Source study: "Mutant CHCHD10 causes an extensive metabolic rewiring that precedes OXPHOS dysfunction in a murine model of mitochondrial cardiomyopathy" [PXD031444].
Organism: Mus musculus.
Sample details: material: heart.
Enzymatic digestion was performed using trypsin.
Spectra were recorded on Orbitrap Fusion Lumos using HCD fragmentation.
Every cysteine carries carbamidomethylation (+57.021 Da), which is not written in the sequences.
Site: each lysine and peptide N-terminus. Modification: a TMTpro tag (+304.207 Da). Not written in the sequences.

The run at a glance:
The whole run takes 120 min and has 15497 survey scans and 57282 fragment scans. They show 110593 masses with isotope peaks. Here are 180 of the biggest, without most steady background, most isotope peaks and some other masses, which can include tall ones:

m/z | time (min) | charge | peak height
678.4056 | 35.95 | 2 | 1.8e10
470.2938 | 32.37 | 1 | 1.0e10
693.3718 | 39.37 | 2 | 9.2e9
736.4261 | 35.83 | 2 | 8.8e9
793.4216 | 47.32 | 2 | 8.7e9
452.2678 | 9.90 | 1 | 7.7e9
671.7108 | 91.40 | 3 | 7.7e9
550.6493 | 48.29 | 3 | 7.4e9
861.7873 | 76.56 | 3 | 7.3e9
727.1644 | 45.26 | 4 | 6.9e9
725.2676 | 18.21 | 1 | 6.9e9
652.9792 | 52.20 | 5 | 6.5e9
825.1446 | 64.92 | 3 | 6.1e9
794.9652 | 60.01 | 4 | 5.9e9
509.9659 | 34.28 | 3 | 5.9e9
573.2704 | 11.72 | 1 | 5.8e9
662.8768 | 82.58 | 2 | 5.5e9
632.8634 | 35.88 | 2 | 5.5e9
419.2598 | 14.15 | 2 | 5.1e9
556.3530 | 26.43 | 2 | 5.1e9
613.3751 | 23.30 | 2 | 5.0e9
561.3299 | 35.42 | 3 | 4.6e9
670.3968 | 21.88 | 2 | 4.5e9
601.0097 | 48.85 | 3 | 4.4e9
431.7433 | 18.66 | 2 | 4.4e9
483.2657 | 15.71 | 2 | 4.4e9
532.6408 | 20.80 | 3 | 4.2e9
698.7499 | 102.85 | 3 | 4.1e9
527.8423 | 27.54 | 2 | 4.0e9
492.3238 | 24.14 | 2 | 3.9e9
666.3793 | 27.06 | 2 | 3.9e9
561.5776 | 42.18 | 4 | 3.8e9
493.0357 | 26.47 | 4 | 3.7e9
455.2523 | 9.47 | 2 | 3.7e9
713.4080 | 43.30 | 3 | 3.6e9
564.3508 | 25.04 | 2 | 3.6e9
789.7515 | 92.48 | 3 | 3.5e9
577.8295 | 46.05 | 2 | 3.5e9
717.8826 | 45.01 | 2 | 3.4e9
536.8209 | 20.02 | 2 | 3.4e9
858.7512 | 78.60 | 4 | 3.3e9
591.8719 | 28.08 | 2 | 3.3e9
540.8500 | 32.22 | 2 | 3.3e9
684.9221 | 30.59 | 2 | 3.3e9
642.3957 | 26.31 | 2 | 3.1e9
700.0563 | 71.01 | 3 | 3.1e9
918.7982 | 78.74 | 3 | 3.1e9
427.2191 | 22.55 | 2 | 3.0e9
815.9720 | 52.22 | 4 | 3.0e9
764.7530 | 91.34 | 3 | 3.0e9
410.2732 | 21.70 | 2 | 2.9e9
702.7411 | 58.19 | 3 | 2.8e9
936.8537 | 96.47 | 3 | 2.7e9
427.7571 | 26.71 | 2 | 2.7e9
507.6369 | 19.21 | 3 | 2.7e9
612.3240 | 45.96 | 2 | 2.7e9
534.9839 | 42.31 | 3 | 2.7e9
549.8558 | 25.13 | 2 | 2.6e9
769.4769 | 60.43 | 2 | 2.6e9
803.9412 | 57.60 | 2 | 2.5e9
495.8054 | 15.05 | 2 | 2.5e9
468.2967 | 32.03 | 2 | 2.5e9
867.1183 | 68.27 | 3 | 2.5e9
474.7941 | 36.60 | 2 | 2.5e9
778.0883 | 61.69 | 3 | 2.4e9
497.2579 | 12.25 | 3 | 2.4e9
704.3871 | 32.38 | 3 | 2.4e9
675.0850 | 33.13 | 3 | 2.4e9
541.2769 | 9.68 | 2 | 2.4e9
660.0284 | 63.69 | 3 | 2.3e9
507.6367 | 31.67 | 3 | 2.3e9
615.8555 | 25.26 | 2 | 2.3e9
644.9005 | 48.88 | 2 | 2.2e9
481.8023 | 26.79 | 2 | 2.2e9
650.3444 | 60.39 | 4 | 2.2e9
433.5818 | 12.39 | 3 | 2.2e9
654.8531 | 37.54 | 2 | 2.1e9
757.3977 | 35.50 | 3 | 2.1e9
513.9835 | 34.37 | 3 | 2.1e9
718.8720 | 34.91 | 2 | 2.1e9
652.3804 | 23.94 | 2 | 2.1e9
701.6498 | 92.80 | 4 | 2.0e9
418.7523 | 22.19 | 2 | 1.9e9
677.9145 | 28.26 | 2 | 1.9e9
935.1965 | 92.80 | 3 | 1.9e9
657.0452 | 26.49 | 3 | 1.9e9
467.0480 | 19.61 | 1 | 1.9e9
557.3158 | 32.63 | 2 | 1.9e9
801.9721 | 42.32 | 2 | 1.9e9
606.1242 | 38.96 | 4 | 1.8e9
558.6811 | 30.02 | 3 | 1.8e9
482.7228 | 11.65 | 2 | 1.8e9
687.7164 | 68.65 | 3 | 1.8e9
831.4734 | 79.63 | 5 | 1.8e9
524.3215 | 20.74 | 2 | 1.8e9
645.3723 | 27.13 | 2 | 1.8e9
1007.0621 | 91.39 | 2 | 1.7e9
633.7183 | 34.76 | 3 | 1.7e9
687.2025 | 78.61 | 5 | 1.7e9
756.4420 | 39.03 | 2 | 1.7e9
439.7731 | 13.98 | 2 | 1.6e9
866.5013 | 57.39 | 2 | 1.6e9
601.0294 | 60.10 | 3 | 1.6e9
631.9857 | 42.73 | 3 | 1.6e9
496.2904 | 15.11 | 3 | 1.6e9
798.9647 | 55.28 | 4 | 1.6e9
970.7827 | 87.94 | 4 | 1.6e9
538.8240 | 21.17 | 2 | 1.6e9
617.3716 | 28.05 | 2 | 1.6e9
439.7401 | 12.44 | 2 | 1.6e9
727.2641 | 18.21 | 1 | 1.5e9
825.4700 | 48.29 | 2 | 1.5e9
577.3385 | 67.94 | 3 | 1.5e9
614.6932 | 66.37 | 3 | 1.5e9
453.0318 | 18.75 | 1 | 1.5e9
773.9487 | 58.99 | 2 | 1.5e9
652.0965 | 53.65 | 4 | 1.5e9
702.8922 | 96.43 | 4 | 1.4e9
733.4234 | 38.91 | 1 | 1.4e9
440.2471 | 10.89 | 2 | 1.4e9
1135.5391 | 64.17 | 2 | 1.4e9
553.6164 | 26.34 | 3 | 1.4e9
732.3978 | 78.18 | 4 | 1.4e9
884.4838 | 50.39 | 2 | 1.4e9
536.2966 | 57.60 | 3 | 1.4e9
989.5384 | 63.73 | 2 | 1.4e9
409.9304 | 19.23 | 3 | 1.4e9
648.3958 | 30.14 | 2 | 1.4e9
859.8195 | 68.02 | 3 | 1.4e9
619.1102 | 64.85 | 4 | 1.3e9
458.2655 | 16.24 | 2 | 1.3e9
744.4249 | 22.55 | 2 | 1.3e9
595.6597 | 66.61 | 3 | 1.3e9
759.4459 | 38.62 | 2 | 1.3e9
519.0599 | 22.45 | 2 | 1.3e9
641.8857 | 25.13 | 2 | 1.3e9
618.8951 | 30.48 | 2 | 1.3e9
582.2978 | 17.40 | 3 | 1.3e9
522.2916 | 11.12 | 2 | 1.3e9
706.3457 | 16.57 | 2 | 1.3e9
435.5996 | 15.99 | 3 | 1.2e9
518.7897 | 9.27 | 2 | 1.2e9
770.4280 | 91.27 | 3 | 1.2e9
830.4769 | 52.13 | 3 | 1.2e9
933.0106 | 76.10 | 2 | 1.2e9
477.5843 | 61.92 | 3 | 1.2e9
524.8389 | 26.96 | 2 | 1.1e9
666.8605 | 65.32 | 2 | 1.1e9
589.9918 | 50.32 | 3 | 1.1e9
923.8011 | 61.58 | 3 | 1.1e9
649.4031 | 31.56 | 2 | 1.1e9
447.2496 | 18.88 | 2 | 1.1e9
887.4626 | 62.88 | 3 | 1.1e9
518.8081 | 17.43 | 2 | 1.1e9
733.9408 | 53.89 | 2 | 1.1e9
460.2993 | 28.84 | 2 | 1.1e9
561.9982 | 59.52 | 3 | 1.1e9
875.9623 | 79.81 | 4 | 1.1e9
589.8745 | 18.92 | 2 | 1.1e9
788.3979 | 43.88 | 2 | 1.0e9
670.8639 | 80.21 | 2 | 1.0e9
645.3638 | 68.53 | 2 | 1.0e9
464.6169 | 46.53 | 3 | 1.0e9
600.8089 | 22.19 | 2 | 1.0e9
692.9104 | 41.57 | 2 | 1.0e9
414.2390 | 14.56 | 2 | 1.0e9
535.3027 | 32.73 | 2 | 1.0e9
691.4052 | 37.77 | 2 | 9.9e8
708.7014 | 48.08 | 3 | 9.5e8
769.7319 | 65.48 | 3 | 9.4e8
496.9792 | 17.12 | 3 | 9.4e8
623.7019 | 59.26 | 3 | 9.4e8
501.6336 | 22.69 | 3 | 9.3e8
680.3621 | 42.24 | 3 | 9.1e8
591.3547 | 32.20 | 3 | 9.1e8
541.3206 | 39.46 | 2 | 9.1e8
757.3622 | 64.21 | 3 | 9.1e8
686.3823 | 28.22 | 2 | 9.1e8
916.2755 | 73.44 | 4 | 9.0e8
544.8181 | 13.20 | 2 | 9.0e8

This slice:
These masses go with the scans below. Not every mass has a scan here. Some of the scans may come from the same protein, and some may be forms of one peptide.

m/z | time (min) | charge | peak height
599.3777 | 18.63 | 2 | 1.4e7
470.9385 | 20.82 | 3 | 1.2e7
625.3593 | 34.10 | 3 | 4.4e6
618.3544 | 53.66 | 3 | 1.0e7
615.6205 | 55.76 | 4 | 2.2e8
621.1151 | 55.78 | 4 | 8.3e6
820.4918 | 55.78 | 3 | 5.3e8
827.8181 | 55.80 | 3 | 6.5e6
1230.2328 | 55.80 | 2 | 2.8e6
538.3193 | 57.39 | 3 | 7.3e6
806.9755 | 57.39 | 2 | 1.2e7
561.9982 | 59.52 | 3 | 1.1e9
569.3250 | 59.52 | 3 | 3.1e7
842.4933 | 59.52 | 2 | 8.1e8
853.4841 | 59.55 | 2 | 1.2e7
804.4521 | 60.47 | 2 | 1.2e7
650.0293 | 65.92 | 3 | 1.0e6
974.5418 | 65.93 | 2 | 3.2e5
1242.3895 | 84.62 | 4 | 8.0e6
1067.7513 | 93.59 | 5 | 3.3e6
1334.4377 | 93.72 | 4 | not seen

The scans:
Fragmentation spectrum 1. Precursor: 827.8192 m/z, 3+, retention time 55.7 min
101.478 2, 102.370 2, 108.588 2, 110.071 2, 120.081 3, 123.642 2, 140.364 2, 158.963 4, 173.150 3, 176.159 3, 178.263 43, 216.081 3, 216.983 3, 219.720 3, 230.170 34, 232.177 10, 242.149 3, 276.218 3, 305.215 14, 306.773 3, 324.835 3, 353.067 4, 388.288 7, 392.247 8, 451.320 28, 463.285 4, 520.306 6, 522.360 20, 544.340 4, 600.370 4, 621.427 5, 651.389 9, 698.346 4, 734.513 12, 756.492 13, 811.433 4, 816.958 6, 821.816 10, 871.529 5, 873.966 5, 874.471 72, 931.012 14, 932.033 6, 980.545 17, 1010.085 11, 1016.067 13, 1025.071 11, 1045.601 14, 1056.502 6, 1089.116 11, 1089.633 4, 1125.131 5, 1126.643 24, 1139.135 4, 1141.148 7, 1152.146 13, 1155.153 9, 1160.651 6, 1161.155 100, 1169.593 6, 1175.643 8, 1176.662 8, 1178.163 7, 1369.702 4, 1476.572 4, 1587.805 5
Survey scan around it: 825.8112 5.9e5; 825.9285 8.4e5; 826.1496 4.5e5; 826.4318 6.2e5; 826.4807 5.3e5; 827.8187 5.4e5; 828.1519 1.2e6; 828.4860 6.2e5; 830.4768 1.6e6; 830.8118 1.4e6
Peptide call: SAGVKVETTEDLVAK, carrying a sodium ion in place of a proton (+21.982 Da) at an undetermined site
Confidence in the match: fairly confident
Protein: Electron transfer flavoprotein subunit beta (Etfb, Q9DCW4)
Peak annotations:
cleaved tag: 305.22
b1: 392.25
y1: 451.32
b2: 463.29
b3: 520.31
y2: 522.36
y3: 621.43
b7^2: 651.39
y4: 734.51
b10^2: 816.96
precursor-H2O^3: 821.82
b11^2: 874.47
b12^2: 931.01
y11^2: 932.03
b13^2: 980.55
y13^2: 1010.09
b14^2: 1016.07
y14^2: 1045.60

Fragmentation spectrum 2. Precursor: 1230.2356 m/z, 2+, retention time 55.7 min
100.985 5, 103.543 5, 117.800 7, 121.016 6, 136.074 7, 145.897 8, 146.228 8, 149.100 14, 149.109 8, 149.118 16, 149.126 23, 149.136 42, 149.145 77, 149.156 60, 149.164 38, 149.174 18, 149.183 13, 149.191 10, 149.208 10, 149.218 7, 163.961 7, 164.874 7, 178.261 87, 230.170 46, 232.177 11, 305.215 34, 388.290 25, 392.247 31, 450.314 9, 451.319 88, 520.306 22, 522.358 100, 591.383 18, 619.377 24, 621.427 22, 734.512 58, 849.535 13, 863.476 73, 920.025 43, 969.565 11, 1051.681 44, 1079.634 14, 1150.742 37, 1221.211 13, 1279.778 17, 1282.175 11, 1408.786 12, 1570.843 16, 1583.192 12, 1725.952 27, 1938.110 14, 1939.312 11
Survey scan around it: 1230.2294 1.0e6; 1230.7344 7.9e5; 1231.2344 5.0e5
Compared with scan 1, the neutral mass is about 21.98 Da lighter. The peaks in common include scan 1's b1, b3, y1, y2, y3 and y4. Shifted by that mass, divided by the ion's charge: scan 1's b11^2 to 863.48, b12^2 to 920.03, b13^2 to 969.57.
Peptide call: SAGVKVETTEDLVAK
Confidence in the match: confident
Protein: Electron transfer flavoprotein subunit beta (Etfb, Q9DCW4)
Peak annotations:
cleaved tag: 305.22
b1: 392.25
y1: 451.32
b3: 520.31
y2: 522.36
a4: 591.38
b4: 619.38
y3: 621.43
y4: 734.51
y5: 849.54
b11^2: 863.48
b12^2: 920.03
b13^2: 969.57
b5: 1051.68
y7: 1079.63
b6: 1150.74
precursor-H2O^2: 1221.21
b7: 1279.78
y10: 1408.79
b11: 1725.95
b13: 1938.11

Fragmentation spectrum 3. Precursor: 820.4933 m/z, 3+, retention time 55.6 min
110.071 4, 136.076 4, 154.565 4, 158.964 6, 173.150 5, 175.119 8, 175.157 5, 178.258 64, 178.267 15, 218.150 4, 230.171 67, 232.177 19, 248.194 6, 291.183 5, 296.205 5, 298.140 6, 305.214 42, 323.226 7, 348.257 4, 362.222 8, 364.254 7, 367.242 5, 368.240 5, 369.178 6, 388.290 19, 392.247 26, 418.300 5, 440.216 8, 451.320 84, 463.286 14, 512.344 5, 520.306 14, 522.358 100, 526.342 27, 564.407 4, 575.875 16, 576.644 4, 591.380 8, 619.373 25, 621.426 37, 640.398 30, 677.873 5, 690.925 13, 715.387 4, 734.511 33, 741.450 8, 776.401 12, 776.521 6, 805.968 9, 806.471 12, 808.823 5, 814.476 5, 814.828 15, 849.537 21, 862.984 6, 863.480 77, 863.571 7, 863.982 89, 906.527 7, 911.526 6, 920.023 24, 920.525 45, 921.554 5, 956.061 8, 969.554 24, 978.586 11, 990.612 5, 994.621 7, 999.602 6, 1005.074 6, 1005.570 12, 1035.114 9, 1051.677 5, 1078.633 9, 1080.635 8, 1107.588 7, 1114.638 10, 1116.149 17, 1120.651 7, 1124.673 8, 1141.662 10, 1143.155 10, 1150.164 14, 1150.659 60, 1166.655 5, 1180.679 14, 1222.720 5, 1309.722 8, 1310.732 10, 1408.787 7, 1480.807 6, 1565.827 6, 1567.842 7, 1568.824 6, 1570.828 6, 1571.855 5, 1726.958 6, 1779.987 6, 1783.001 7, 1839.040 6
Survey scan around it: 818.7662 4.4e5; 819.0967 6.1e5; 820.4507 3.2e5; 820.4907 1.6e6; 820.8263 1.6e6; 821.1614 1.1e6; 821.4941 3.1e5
Same neutral mass as scan 2, at another charge and at about the same time. Recurring here: scan 2's b12^2, b13^2, y1, y2, y3, y4, y5 and y10.
Peptide call: SAGVKVETTEDLVAK
Confidence in the match: confident
Protein: Electron transfer flavoprotein subunit beta (Etfb, Q9DCW4)
Peak annotations:
cleaved tag: 305.21
a1: 364.25
b1: 392.25
y1: 451.32
b2: 463.29
b3: 520.31
y2: 522.36
b5^2: 526.34
b6^2: 575.88
a4: 591.38
b4: 619.37
y3: 621.43
b7^2: 640.40
b8^2: 690.93
y4: 734.51
b9^2: 741.45
b10^2: 805.97
b10^2 isotope: 806.47
y5: 849.54
b11^2: 863.48
b11^2 isotope: 863.98
b12^2: 920.02
b12^2 isotope: 920.53
b13^2: 969.55
y6: 978.59
b14^2: 1005.07
b14^2 isotope: 1005.57
b5: 1051.68
y8: 1180.68
y9: 1309.72
y9 isotope: 1310.73
y10: 1408.79
b12: 1839.04

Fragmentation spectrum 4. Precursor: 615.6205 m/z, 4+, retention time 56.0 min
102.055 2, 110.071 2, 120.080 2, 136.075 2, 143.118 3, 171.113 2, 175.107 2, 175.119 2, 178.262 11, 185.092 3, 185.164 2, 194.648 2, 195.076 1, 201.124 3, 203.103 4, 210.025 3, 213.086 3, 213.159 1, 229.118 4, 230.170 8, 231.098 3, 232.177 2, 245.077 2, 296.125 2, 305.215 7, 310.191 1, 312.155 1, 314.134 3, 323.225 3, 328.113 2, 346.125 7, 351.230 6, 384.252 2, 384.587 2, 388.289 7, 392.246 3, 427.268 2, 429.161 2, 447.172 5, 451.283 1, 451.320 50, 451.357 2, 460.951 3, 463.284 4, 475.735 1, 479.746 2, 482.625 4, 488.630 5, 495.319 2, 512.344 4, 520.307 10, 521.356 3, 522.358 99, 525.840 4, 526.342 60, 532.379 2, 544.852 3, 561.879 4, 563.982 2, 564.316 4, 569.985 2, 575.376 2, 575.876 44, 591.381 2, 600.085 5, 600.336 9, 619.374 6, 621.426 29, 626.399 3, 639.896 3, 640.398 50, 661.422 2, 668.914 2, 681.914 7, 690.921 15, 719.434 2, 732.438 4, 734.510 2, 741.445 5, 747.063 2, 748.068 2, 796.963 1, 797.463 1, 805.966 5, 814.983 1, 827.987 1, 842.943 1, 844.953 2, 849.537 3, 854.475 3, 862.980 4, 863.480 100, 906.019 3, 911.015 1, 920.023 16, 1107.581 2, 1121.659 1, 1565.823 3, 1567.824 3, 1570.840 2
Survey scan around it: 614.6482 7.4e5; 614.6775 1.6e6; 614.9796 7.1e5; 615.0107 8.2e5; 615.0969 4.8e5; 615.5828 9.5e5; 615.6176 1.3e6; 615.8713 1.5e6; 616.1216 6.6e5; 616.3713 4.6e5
The same neutral mass as scan 2, at another charge and at about the same time. Recurring here: that scan's b4, b11^2, b12^2, y1, y2, y3, y4 and y5.
Peptide call: SAGVKVETTEDLVAK
Confidence in the match: confident
Protein: Electron transfer flavoprotein subunit beta (Etfb, Q9DCW4)
Peak annotations:
E immonium: 102.06
internal VA-CO: 143.12
internal VA: 171.11
internal TT-CO: 175.11
internal TT-H2O: 185.09
internal LV-CO: 185.16
internal VE-CO: 201.12
internal TT: 203.10
internal ET-H2O: 213.09
internal LV: 213.16
internal VE: 229.12
internal ET: 231.10
internal ED: 245.08
cleaved tag: 305.22
internal TED-H2O: 328.11
internal TED: 346.13
b1: 392.25
internal TTED: 447.17
y1: 451.32
b2: 463.28
b3: 520.31
y2: 522.36
b5^2: 526.34
internal VK: 532.38
b6^2: 575.88
a4: 591.38
b4: 619.37
y3: 621.43
b7^2: 640.40
internal KVE: 661.42
b8-H2O^2: 681.91
b8^2: 690.92
b9-H2O^2: 732.44
y4: 734.51
b9^2: 741.45
b10-H2O^2: 796.96
b10-H2O^2 isotope: 797.46
b10^2: 805.97
y5: 849.54
b11-H2O^2: 854.48
b11^2: 863.48
b12-H2O^2: 911.02
b12^2: 920.02

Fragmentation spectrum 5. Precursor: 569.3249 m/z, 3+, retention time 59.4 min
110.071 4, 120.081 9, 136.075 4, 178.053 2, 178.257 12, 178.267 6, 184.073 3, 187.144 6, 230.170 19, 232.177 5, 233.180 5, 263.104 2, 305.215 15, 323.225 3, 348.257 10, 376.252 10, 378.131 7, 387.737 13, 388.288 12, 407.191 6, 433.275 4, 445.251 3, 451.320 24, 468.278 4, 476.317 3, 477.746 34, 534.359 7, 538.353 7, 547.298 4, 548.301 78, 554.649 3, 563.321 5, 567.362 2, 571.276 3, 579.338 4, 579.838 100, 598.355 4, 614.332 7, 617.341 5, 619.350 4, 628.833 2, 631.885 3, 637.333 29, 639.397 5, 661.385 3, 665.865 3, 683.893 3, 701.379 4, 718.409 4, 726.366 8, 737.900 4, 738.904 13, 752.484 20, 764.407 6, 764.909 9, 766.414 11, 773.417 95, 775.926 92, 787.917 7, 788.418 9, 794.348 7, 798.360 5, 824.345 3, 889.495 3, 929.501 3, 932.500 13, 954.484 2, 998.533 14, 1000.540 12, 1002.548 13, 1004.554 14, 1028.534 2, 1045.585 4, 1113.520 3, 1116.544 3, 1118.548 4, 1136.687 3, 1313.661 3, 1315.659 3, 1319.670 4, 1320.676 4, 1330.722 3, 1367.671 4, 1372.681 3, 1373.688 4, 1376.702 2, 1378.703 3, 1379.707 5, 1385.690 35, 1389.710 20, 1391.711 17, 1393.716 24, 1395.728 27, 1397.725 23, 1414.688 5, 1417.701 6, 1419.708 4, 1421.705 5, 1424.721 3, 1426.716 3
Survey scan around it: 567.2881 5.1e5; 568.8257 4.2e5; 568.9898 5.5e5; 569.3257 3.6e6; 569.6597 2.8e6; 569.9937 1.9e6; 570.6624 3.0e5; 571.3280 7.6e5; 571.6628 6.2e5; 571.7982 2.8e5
Peptide call: AGDLGVDLTSK plus a sodium ion in place of a proton (+21.982 Da), site not determined
Confidence in the match: fairly confident
Protein: Electron transfer flavoprotein subunit beta (Etfb, Q9DCW4)
Peak annotations:
cleaved tag: 305.22
a1: 348.26
b1: 376.25
internal LGVD[+21.9819]: 407.19
b2: 433.28
y5^2: 445.25
y1: 451.32
y2: 538.35
b3: 548.30
precursor-H2O^3: 563.32
y8^2: 579.84
y9-NH3^2: 628.83
y3: 639.40
b4: 661.39
y10^2: 665.87
b5: 718.41
y4: 752.48
y5: 889.50
b7: 954.48
y7: 1045.59
y10: 1330.72

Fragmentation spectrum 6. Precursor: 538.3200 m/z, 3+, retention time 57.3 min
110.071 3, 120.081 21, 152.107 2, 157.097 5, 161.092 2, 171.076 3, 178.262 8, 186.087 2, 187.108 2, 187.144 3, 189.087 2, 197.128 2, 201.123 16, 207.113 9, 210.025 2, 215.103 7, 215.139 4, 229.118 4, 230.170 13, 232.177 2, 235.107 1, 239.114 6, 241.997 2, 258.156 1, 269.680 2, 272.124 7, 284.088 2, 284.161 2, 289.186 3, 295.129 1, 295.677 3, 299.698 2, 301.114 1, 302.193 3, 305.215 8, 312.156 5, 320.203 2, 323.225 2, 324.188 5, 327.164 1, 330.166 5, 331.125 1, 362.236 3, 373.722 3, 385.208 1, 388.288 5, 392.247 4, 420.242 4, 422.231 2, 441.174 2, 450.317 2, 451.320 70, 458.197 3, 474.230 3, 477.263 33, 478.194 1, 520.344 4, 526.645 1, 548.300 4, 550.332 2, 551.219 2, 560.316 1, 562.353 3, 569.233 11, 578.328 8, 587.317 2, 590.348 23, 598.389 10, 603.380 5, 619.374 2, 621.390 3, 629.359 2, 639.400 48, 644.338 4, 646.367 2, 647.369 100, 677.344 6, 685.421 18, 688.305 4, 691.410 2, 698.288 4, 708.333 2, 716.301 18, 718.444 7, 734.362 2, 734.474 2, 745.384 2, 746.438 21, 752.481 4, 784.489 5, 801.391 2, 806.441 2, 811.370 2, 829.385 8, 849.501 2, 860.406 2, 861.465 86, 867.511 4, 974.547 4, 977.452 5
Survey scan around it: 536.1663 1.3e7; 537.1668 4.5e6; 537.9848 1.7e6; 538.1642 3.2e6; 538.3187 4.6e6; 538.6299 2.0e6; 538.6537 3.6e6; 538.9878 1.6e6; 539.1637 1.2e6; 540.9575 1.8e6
Compared with scan 5, this peptide measures about 93.01 Da lighter. The peaks in common include scan 5's y1, y3 and y4. Shifted by that mass: scan 5's b7 to 861.47 (b6 here).
Peptide call: GDLGVDLTSK
Confidence in the match: confident
Protein: Electron transfer flavoprotein subunit beta (Etfb, Q9DCW4)
Peak annotations:
internal GV: 157.10
internal TS-CO: 161.09
internal TS-H2O: 171.08
internal VD-CO: 187.11
internal LT-CO: 187.14
internal TS: 189.09
internal LT-H2O: 197.13
internal DL-CO: 201.12
internal VD: 215.10
internal LT: 215.14
internal DL: 229.12
y2^2: 269.68
internal GVD: 272.12
cleaved tag: 305.22
internal DLT-H2O: 312.16
y3^2: 320.20
internal DLT: 330.17
b1: 362.24
internal DLGV: 385.21
y1: 451.32
b2: 477.26
y2-H2O: 520.34
a3: 562.35
b3: 590.35
a4: 619.37
y3-H2O: 621.39
b4-H2O: 629.36
y3: 639.40
b4: 647.37
a5: 718.44
y4-H2O: 734.47
b5: 746.44
y4: 752.48
y5-H2O: 849.50
b6: 861.47
y5: 867.51
b7: 974.55

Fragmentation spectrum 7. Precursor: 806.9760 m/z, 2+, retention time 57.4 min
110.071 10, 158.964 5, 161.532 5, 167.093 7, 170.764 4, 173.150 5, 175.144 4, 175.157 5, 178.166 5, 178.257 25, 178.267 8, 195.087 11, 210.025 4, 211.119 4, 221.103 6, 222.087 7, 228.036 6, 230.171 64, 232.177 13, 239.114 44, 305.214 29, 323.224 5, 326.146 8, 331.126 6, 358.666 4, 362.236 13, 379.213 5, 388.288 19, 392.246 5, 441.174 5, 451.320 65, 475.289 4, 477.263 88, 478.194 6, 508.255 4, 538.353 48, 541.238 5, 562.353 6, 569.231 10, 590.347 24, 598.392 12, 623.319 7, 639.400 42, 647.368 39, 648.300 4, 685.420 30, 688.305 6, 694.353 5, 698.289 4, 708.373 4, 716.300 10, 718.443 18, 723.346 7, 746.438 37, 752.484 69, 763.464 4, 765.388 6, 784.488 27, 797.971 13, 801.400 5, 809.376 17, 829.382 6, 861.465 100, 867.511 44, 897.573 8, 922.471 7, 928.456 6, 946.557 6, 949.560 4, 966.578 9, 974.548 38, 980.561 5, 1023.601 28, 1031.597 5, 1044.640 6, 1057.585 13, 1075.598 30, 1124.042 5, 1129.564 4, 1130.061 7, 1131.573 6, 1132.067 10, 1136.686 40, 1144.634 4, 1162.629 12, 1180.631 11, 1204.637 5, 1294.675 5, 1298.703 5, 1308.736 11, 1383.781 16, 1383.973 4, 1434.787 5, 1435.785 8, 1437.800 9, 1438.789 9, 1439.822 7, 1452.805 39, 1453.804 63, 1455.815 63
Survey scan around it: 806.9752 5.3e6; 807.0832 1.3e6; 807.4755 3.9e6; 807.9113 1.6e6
Same neutral mass as scan 6, in a different charge state and at about the same time. Recurring here: scan 6's b4, b5, b6, b7, y1, y3, y4 and y5.
Peptide call: GDLGVDLTSK
Confidence in the match: confident
Protein: Electron transfer flavoprotein subunit beta (Etfb, Q9DCW4)
Peak annotations:
cleaved tag: 305.21
b1: 362.24
y1: 451.32
b2: 477.26
y2: 538.35
a3: 562.35
b3: 590.35
y3: 639.40
b4: 647.37
a5: 718.44
b5: 746.44
y4: 752.48
precursor-H2O^2: 797.97
b6: 861.47
y5: 867.51
a7: 946.56
y6-NH3: 949.56
y6: 966.58
b7: 974.55
y7: 1023.60
b8-H2O: 1057.59
b8: 1075.60
y8: 1136.69
b9: 1162.63

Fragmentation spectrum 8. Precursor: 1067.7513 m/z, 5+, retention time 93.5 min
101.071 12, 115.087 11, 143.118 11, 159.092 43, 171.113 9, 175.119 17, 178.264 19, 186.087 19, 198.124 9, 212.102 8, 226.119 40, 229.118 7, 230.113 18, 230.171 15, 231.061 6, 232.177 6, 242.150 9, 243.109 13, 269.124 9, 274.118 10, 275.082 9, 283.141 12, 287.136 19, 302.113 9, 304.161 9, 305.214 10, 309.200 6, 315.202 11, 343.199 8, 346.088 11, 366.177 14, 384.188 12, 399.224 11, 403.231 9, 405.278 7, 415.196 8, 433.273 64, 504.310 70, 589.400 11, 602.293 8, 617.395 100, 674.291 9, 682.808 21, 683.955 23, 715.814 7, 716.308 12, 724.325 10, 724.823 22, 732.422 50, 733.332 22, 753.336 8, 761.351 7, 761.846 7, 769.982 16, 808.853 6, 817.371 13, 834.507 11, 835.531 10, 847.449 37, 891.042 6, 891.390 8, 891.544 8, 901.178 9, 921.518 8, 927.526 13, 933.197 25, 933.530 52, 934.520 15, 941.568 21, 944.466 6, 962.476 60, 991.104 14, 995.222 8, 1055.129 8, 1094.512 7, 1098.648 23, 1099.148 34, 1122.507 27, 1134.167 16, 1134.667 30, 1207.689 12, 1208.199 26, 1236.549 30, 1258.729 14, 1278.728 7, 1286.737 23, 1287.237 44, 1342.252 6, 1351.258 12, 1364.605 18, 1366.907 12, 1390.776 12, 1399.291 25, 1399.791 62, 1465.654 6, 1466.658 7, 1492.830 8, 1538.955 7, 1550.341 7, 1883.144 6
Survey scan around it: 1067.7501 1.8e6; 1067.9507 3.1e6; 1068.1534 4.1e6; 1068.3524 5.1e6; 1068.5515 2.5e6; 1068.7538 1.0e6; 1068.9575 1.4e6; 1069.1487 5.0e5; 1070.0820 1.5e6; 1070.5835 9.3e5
Peptide call: QAIDDDCNQTGQMTAGLLDWPQGTFASQVTLEGDKVKVER
Confidence in the match: confident
Protein: Electron transfer flavoprotein subunit beta (Etfb, Q9DCW4)
Peak annotations:
Q immonium: 101.07
internal GL-CO: 143.12
W immonium: 159.09
internal GL: 171.11
y1: 175.12
internal GQ: 186.09
internal PQ-CO: 198.12
internal QT-H2O: 212.10
internal PQ: 226.12
internal ID: 229.12
internal QT: 230.11
internal DD: 231.06
internal AGL: 242.15
internal NQ: 243.11
internal DW-CO: 274.12
internal CN: 275.08
internal PQG: 283.14
y2-NH3: 287.14
internal DW: 302.11
y2: 304.16
cleaved tag: 305.21
internal TAGL: 343.20
internal DDD: 346.09
internal PQGT: 384.19
internal GLLD: 399.22
y3: 403.23
a1: 405.28
internal LDW: 415.20
b1: 433.27
b2: 504.31
a3: 589.40
internal PQGTFA: 602.29
b3: 617.40
y6^2: 683.96
b4: 732.42
y8^2: 769.98
y9^2: 834.51
y4: 835.53
b5: 847.45
y10^2: 891.04
y10^2 isotope: 891.54
y20^3: 933.20
y20^3 isotope: 933.53
y11^2: 941.57
b6-H2O: 944.47
b6: 962.48
y12^2: 991.10
y21^3: 995.22
y13^2: 1055.13
a7: 1094.51
y14^2: 1098.65
y14^2 isotope: 1099.15
b7: 1122.51
y15^2: 1134.17
y15^2 isotope: 1134.67
b8: 1236.55
y18^2: 1286.74
y18^2 isotope: 1287.24
y19-NH3^2: 1342.25
b9: 1364.61
y6: 1366.91
y20-NH3^2: 1390.78
y20^2: 1399.29
y20^2 isotope: 1399.79
b10: 1465.65
b10 isotope: 1466.66
y8: 1538.96

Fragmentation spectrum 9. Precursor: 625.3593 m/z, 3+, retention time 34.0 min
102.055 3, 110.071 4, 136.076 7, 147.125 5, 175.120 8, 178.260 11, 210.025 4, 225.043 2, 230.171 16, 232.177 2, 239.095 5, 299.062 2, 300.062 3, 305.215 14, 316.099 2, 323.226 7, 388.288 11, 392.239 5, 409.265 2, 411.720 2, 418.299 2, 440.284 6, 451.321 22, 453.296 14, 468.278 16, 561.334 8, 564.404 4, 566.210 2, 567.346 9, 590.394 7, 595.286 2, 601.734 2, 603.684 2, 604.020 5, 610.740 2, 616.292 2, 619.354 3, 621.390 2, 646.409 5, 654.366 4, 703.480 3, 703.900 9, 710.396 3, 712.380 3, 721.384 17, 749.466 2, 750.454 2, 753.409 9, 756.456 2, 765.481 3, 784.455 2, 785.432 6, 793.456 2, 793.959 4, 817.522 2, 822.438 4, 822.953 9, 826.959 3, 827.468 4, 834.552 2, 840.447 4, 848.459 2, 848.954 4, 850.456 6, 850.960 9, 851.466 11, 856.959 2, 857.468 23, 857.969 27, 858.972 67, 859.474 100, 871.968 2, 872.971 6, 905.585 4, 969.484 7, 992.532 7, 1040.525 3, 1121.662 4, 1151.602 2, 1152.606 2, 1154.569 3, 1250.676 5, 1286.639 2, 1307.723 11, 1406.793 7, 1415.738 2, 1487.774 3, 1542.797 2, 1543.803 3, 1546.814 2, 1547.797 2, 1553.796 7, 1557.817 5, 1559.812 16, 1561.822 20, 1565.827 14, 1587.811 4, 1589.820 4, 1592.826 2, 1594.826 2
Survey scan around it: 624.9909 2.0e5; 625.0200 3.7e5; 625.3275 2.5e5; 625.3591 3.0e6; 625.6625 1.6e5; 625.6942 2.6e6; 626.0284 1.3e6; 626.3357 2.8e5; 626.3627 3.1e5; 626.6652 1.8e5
Peptide call: YVGESEANIRK
Confidence in the match: confident
Protein: Vesicle-fusing ATPase (Nsf, P46460)
Peak annotations:
E immonium: 102.06
Y immonium: 136.08
cleaved tag: 305.22
y4-NH3^2: 409.27
a1: 440.28
y1: 451.32
y5^2: 453.30
b1: 468.28
y7^2: 561.33
b2: 567.35
y2-NH3: 590.39
precursor-H2O^3: 619.35
y9^2: 654.37
y3-NH3: 703.48
y10^2: 703.90
b10^2: 712.38
b4: 753.41
y4-NH3: 817.52
b5-H2O: 822.44
y4: 834.55
b5: 840.45
y5: 905.59
b6: 969.48
b7: 1040.53
y7: 1121.66
b8: 1154.57
y9: 1307.72
y10: 1406.79

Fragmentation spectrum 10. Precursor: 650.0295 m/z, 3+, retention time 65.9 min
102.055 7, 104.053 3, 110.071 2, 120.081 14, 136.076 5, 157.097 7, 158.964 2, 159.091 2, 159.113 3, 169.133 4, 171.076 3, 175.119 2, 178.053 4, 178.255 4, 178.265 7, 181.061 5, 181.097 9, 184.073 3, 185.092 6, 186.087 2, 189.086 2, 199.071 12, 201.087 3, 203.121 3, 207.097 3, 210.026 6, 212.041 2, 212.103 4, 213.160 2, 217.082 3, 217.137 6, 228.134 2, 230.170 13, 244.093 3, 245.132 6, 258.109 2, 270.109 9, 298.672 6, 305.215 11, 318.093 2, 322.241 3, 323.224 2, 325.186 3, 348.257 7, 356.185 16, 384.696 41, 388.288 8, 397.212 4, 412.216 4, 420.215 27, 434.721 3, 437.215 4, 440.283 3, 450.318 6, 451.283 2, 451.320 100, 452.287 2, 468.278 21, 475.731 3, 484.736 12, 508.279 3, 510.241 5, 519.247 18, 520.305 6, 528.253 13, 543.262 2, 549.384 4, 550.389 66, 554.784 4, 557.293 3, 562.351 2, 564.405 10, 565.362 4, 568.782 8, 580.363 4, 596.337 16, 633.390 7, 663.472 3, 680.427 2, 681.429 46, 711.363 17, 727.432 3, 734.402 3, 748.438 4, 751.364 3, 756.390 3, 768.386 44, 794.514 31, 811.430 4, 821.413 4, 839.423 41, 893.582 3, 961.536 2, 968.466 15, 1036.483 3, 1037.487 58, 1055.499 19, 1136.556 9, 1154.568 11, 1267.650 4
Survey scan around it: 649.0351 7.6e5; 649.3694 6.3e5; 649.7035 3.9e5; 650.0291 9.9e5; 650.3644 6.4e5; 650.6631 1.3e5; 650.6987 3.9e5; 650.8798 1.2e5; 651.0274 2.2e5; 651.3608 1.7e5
Peptide call: YQDGAESVLMVK
Confidence in the match: confident
Protein: Adhesion G protein-coupled receptor F5 (Adgrf5, G5E8Q8)
Peak annotations:
E immonium: 102.06
M immonium: 104.05
Y immonium: 136.08
internal ES-CO: 189.09
internal ES-H2O: 199.07
internal AE: 201.09
internal VL: 213.16
internal ES: 217.08
internal LM-CO: 217.14
internal QD: 244.09
internal LM: 245.13
internal GAE: 258.11
cleaved tag: 305.22
a1: 440.28
y1: 451.32
b1: 468.28
y2: 550.39
b2: 596.34
y3: 681.43
b3: 711.36
b4-NH3: 751.36
b4: 768.39
y4: 794.51
a5: 811.43
b5-H2O: 821.41
b5: 839.42
y5: 893.58
b6: 968.47
b7-H2O: 1037.49
b7: 1055.50
b8-H2O: 1136.56
b8: 1154.57
b9: 1267.65

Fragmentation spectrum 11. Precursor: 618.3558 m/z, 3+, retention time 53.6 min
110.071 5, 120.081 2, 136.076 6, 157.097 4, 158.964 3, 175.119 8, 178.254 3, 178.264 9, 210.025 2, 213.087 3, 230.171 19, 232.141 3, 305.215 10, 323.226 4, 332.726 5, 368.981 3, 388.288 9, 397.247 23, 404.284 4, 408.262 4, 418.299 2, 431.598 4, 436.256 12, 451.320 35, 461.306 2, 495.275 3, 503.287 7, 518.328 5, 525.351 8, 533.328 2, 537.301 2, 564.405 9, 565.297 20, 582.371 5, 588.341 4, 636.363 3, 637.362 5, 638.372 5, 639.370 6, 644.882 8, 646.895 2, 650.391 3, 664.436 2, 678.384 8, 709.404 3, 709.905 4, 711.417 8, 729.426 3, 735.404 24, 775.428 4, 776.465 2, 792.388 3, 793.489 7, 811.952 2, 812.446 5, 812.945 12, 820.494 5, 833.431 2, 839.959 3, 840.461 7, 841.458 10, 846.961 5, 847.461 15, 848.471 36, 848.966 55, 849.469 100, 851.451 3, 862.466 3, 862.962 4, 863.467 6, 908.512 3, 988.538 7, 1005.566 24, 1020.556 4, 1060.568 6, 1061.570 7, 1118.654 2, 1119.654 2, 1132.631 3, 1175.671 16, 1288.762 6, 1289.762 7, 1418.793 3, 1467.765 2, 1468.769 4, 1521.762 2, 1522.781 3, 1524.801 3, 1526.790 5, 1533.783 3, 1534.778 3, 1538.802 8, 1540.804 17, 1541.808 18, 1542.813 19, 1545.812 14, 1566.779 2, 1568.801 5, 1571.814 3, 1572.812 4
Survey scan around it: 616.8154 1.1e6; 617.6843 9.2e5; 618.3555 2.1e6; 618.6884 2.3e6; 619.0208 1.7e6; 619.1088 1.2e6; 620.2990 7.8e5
Peptide call: MEIGLPDEKGR
Confidence in the match: confident
Protein: Vesicle-fusing ATPase (Nsf, P46460)
Peak annotations:
y1: 175.12
y2: 232.14
cleaved tag: 305.22
y3^2: 332.73
y4^2: 397.25
a1: 408.26
b1: 436.26
y6^2: 503.29
a2: 537.30
b2: 565.30
y8^2: 588.34
y9-NH3^2: 636.36
y9^2: 644.88
a3: 650.39
y3: 664.44
b3: 678.38
y10^2: 709.40
y10^2 isotope: 709.91
b4: 735.40
y4-NH3: 776.47
y4: 793.49
y5: 908.51
y6-NH3: 988.54
y6: 1005.57
b7: 1060.57
b7 isotope: 1061.57
y7: 1118.65
y7 isotope: 1119.65
y8: 1175.67
y9: 1288.76
y9 isotope: 1289.76

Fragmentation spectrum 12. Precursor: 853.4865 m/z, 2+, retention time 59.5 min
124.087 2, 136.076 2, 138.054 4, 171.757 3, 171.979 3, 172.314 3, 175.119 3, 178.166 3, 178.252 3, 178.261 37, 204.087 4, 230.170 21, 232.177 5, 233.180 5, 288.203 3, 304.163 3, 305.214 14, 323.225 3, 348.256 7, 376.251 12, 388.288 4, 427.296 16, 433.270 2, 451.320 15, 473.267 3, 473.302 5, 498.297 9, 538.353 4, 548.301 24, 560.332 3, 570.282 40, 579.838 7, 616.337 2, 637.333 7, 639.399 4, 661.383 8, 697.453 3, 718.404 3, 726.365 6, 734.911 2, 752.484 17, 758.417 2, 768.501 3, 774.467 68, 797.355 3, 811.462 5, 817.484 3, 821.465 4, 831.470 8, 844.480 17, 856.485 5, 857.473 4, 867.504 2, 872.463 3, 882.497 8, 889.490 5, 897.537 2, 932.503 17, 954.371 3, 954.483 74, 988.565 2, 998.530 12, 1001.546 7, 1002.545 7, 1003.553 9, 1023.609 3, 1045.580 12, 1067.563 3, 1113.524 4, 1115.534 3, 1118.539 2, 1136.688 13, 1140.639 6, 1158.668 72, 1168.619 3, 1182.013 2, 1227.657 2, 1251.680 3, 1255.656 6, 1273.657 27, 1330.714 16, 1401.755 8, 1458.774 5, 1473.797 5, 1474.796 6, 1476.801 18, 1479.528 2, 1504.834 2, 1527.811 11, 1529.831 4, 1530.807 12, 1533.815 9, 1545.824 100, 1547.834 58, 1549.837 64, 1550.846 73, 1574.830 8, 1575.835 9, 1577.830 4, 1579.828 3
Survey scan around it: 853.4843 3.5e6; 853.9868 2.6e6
Same neutral mass as scan 5, at another charge and at about the same time. Recurring here: that scan's y1, y2, y3, y4, y5, y7, y8^2 and y10.
Peptide call: AGDLGVDLTSK and a sodium ion in place of a proton (+21.982 Da), position not fixed by the fragments
Confidence in the match: fairly confident
Protein: Electron transfer flavoprotein subunit beta (Etfb, Q9DCW4)
Peak annotations:
cleaved tag: 305.21
a1: 348.26
b1: 376.25
b2: 433.27
y1: 451.32
y2: 538.35
b3: 548.30
y8^2: 579.84
y3: 639.40
b4: 661.38
b5: 718.40
y4: 752.48
b6: 817.48
precursor-H2O^2: 844.48
y5-NH3: 872.46
y5: 889.49
b7: 954.48
y6: 988.57
y7: 1045.58
b8: 1067.56
y8: 1158.67
b9: 1168.62
a10: 1227.66
b10: 1255.66
y10: 1330.71

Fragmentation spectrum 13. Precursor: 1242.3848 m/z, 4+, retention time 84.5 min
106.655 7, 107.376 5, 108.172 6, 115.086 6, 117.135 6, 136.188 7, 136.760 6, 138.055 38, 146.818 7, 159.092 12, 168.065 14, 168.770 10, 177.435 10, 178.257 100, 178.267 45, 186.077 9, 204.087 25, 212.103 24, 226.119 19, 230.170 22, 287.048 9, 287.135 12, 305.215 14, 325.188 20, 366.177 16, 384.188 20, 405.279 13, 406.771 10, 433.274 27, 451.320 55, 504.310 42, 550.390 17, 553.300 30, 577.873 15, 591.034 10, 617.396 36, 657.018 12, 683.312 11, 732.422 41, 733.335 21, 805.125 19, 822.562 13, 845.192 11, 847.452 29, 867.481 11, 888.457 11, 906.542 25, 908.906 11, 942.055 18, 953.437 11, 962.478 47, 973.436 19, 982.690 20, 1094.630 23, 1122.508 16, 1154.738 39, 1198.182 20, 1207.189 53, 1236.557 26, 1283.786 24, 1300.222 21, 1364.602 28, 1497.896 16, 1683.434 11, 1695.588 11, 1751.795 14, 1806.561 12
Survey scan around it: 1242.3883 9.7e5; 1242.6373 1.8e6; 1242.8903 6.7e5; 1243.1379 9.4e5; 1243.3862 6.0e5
Compared with scan 8, the neutral mass is about 368.21 Da lighter. The peaks in common include scan 8's b2, b3, b4, b5, b6, b7, b8 and b9.
Peptide call: QAIDDDCNQTGQM[+15.9949]TAGLLDWPQGTFASQVTLEGDKVK
Confidence in the match: confident
Protein: Electron transfer flavoprotein subunit beta (Etfb, Q9DCW4)
Peak annotations:
W immonium: 159.09
internal PQ: 226.12
internal QTG: 287.14
cleaved tag: 305.22
internal PQGT: 384.19
a1: 405.28
b1: 433.27
y1: 451.32
b2: 504.31
y2: 550.39
y5^2: 577.87
b3: 617.40
b4: 732.42
y17^3: 805.13
b5: 847.45
y11^2: 906.54
y12^2: 942.06
b6: 962.48
y3: 982.69
y15^2: 1094.63
b7: 1122.51
y5: 1154.74
y17-H2O^2: 1198.18
y17^2: 1207.19
b8: 1236.56
y6: 1283.79
y18^2: 1300.22
b9: 1364.60

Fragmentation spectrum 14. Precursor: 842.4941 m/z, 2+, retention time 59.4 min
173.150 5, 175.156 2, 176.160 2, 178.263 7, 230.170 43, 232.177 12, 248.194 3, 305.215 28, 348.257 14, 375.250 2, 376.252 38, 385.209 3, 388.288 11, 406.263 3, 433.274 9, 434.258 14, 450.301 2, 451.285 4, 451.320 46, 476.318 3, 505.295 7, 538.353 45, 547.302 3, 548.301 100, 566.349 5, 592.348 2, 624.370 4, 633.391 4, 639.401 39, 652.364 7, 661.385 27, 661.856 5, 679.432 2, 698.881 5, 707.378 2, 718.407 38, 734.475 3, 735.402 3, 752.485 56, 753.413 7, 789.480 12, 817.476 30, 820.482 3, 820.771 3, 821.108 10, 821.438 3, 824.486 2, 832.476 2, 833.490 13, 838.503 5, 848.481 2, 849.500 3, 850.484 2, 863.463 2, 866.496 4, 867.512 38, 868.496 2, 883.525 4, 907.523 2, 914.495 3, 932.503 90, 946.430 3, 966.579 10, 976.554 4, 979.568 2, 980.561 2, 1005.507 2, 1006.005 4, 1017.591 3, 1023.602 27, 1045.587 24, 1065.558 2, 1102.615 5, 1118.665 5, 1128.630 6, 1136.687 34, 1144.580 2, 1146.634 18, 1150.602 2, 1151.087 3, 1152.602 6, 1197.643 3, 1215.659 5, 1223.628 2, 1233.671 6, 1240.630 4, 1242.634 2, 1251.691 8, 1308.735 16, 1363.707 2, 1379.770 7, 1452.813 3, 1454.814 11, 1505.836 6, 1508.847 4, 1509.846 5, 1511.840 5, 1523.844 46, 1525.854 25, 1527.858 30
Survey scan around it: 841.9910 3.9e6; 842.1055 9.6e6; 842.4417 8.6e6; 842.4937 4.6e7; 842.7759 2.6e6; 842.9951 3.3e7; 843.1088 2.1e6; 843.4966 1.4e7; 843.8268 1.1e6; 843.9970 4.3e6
Against scan 5, the neutral mass is about 21.98 Da lighter. Recurring here: that scan's b2, b3, b4, b5, y1, y2, y3 and y4. Moved by the same mass, divided by the ion's charge: scan 5's b7 to 932.50, y5 to 867.51, y5^2 to 434.26, y7 to 1023.60, y10 to 1308.74.
Peptide call: AGDLGVDLTSK
Confidence in the match: confident
Protein: Electron transfer flavoprotein subunit beta (Etfb, Q9DCW4)
Peak annotations:
cleaved tag: 305.22
a1: 348.26
b1: 376.25
internal DLGV: 385.21
b2: 433.27
y5^2: 434.26
y1: 451.32
y2: 538.35
b3: 548.30
a4: 633.39
y3: 639.40
b4: 661.39
b5: 718.41
y4-H2O: 734.48
y4: 752.49
a6: 789.48
b6: 817.48
precursor-H2O^2: 833.49
y5-H2O: 849.50
y5-NH3: 850.48
y5: 867.51
b7-H2O: 914.50
b7: 932.50
y6: 966.58
a8: 1017.59
y7: 1023.60
b8: 1045.59
b9-H2O: 1128.63
y8: 1136.69
b9: 1146.63
b10-H2O: 1215.66
b10: 1233.67
y10: 1308.74

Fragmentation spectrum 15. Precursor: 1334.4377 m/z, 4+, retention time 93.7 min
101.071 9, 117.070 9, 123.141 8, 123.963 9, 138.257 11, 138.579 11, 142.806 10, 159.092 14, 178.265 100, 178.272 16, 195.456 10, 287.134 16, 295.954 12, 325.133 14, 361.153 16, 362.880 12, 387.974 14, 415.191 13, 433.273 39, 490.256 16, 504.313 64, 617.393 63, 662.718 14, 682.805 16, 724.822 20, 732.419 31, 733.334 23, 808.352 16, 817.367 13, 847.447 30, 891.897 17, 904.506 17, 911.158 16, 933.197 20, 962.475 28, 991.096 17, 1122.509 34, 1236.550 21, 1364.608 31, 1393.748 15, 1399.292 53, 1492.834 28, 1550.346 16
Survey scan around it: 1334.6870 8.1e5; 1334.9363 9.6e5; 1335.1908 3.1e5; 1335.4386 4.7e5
The same neutral mass as scan 8, at another charge and at about the same time. The peaks in common include that scan's b5, b6, b7, b8, b9, y12^2, y20^2 and y20^3.
Peptide call: QAIDDDCNQTGQMTAGLLDWPQGTFASQVTLEGDKVKVER
Confidence in the match: fairly confident
Protein: Electron transfer flavoprotein subunit beta (Etfb, Q9DCW4)
Peak annotations:
Q immonium: 101.07
W immonium: 159.09
y2-NH3: 287.13
internal QMT: 361.15
internal QTGQ: 415.19
b1: 433.27
b2: 504.31
b3: 617.39
b4: 732.42
b5: 847.45
y20^3: 933.20
b6: 962.48
y12^2: 991.10
b7: 1122.51
b8: 1236.55
b9: 1364.61
y20^2: 1399.29

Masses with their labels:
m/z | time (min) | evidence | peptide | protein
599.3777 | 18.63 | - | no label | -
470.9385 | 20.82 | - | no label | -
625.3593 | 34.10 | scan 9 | YVGESEANIRK | Nsf
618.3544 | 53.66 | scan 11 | MEIGLPDEKGR | Nsf
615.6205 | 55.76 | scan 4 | SAGVKVETTEDLVAK | Etfb
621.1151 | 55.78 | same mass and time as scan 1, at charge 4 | SAGVKVETTEDLVAK + a sodium ion in place of a proton (+21.982 Da) (site open) | Etfb
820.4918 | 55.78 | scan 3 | SAGVKVETTEDLVAK | Etfb
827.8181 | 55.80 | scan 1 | SAGVKVETTEDLVAK and a sodium ion in place of a proton (+21.982 Da), position not fixed by the fragments | Etfb
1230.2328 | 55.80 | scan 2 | SAGVKVETTEDLVAK | Etfb
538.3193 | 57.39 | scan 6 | GDLGVDLTSK | Etfb
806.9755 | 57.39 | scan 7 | GDLGVDLTSK | Etfb
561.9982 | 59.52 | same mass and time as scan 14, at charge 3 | AGDLGVDLTSK | Etfb
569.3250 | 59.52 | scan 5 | AGDLGVDLTSK plus a sodium ion in place of a proton (+21.982 Da), site not determined | Etfb
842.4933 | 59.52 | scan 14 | AGDLGVDLTSK | Etfb
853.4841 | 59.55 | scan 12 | AGDLGVDLTSK with a sodium ion in place of a proton (+21.982 Da); the site is not settled | Etfb
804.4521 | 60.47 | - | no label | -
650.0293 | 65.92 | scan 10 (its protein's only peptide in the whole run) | YQDGAESVLMVK | Adgrf5 (rests on one peptide)
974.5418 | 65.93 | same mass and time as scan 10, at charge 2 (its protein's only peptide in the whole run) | YQDGAESVLMVK | Adgrf5 (rests on one peptide)
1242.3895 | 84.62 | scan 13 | QAIDDDCNQTGQM[+15.9949]TAGLLDWPQGTFASQVTLEGDKVK | Etfb
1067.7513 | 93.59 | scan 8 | QAIDDDCNQTGQMTAGLLDWPQGTFASQVTLEGDKVKVER | Etfb
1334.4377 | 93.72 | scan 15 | QAIDDDCNQTGQMTAGLLDWPQGTFASQVTLEGDKVKVER | Etfb

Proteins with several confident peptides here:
- Scans 1, 2, 3, 4, 5, 6, 7, 8, 12, 13, 14 and 15: 5 peptides of Electron transfer flavoprotein subunit beta (Etfb, Q9DCW4). These scans cover residues 125-164, 211-221 and 234-248 of its 255 residues.
- Scans 9 and 11: 2 peptides of Vesicle-fusing ATPase (Nsf, P46460). These scans cover residues 294-304 and 393-403 of its 744 residues.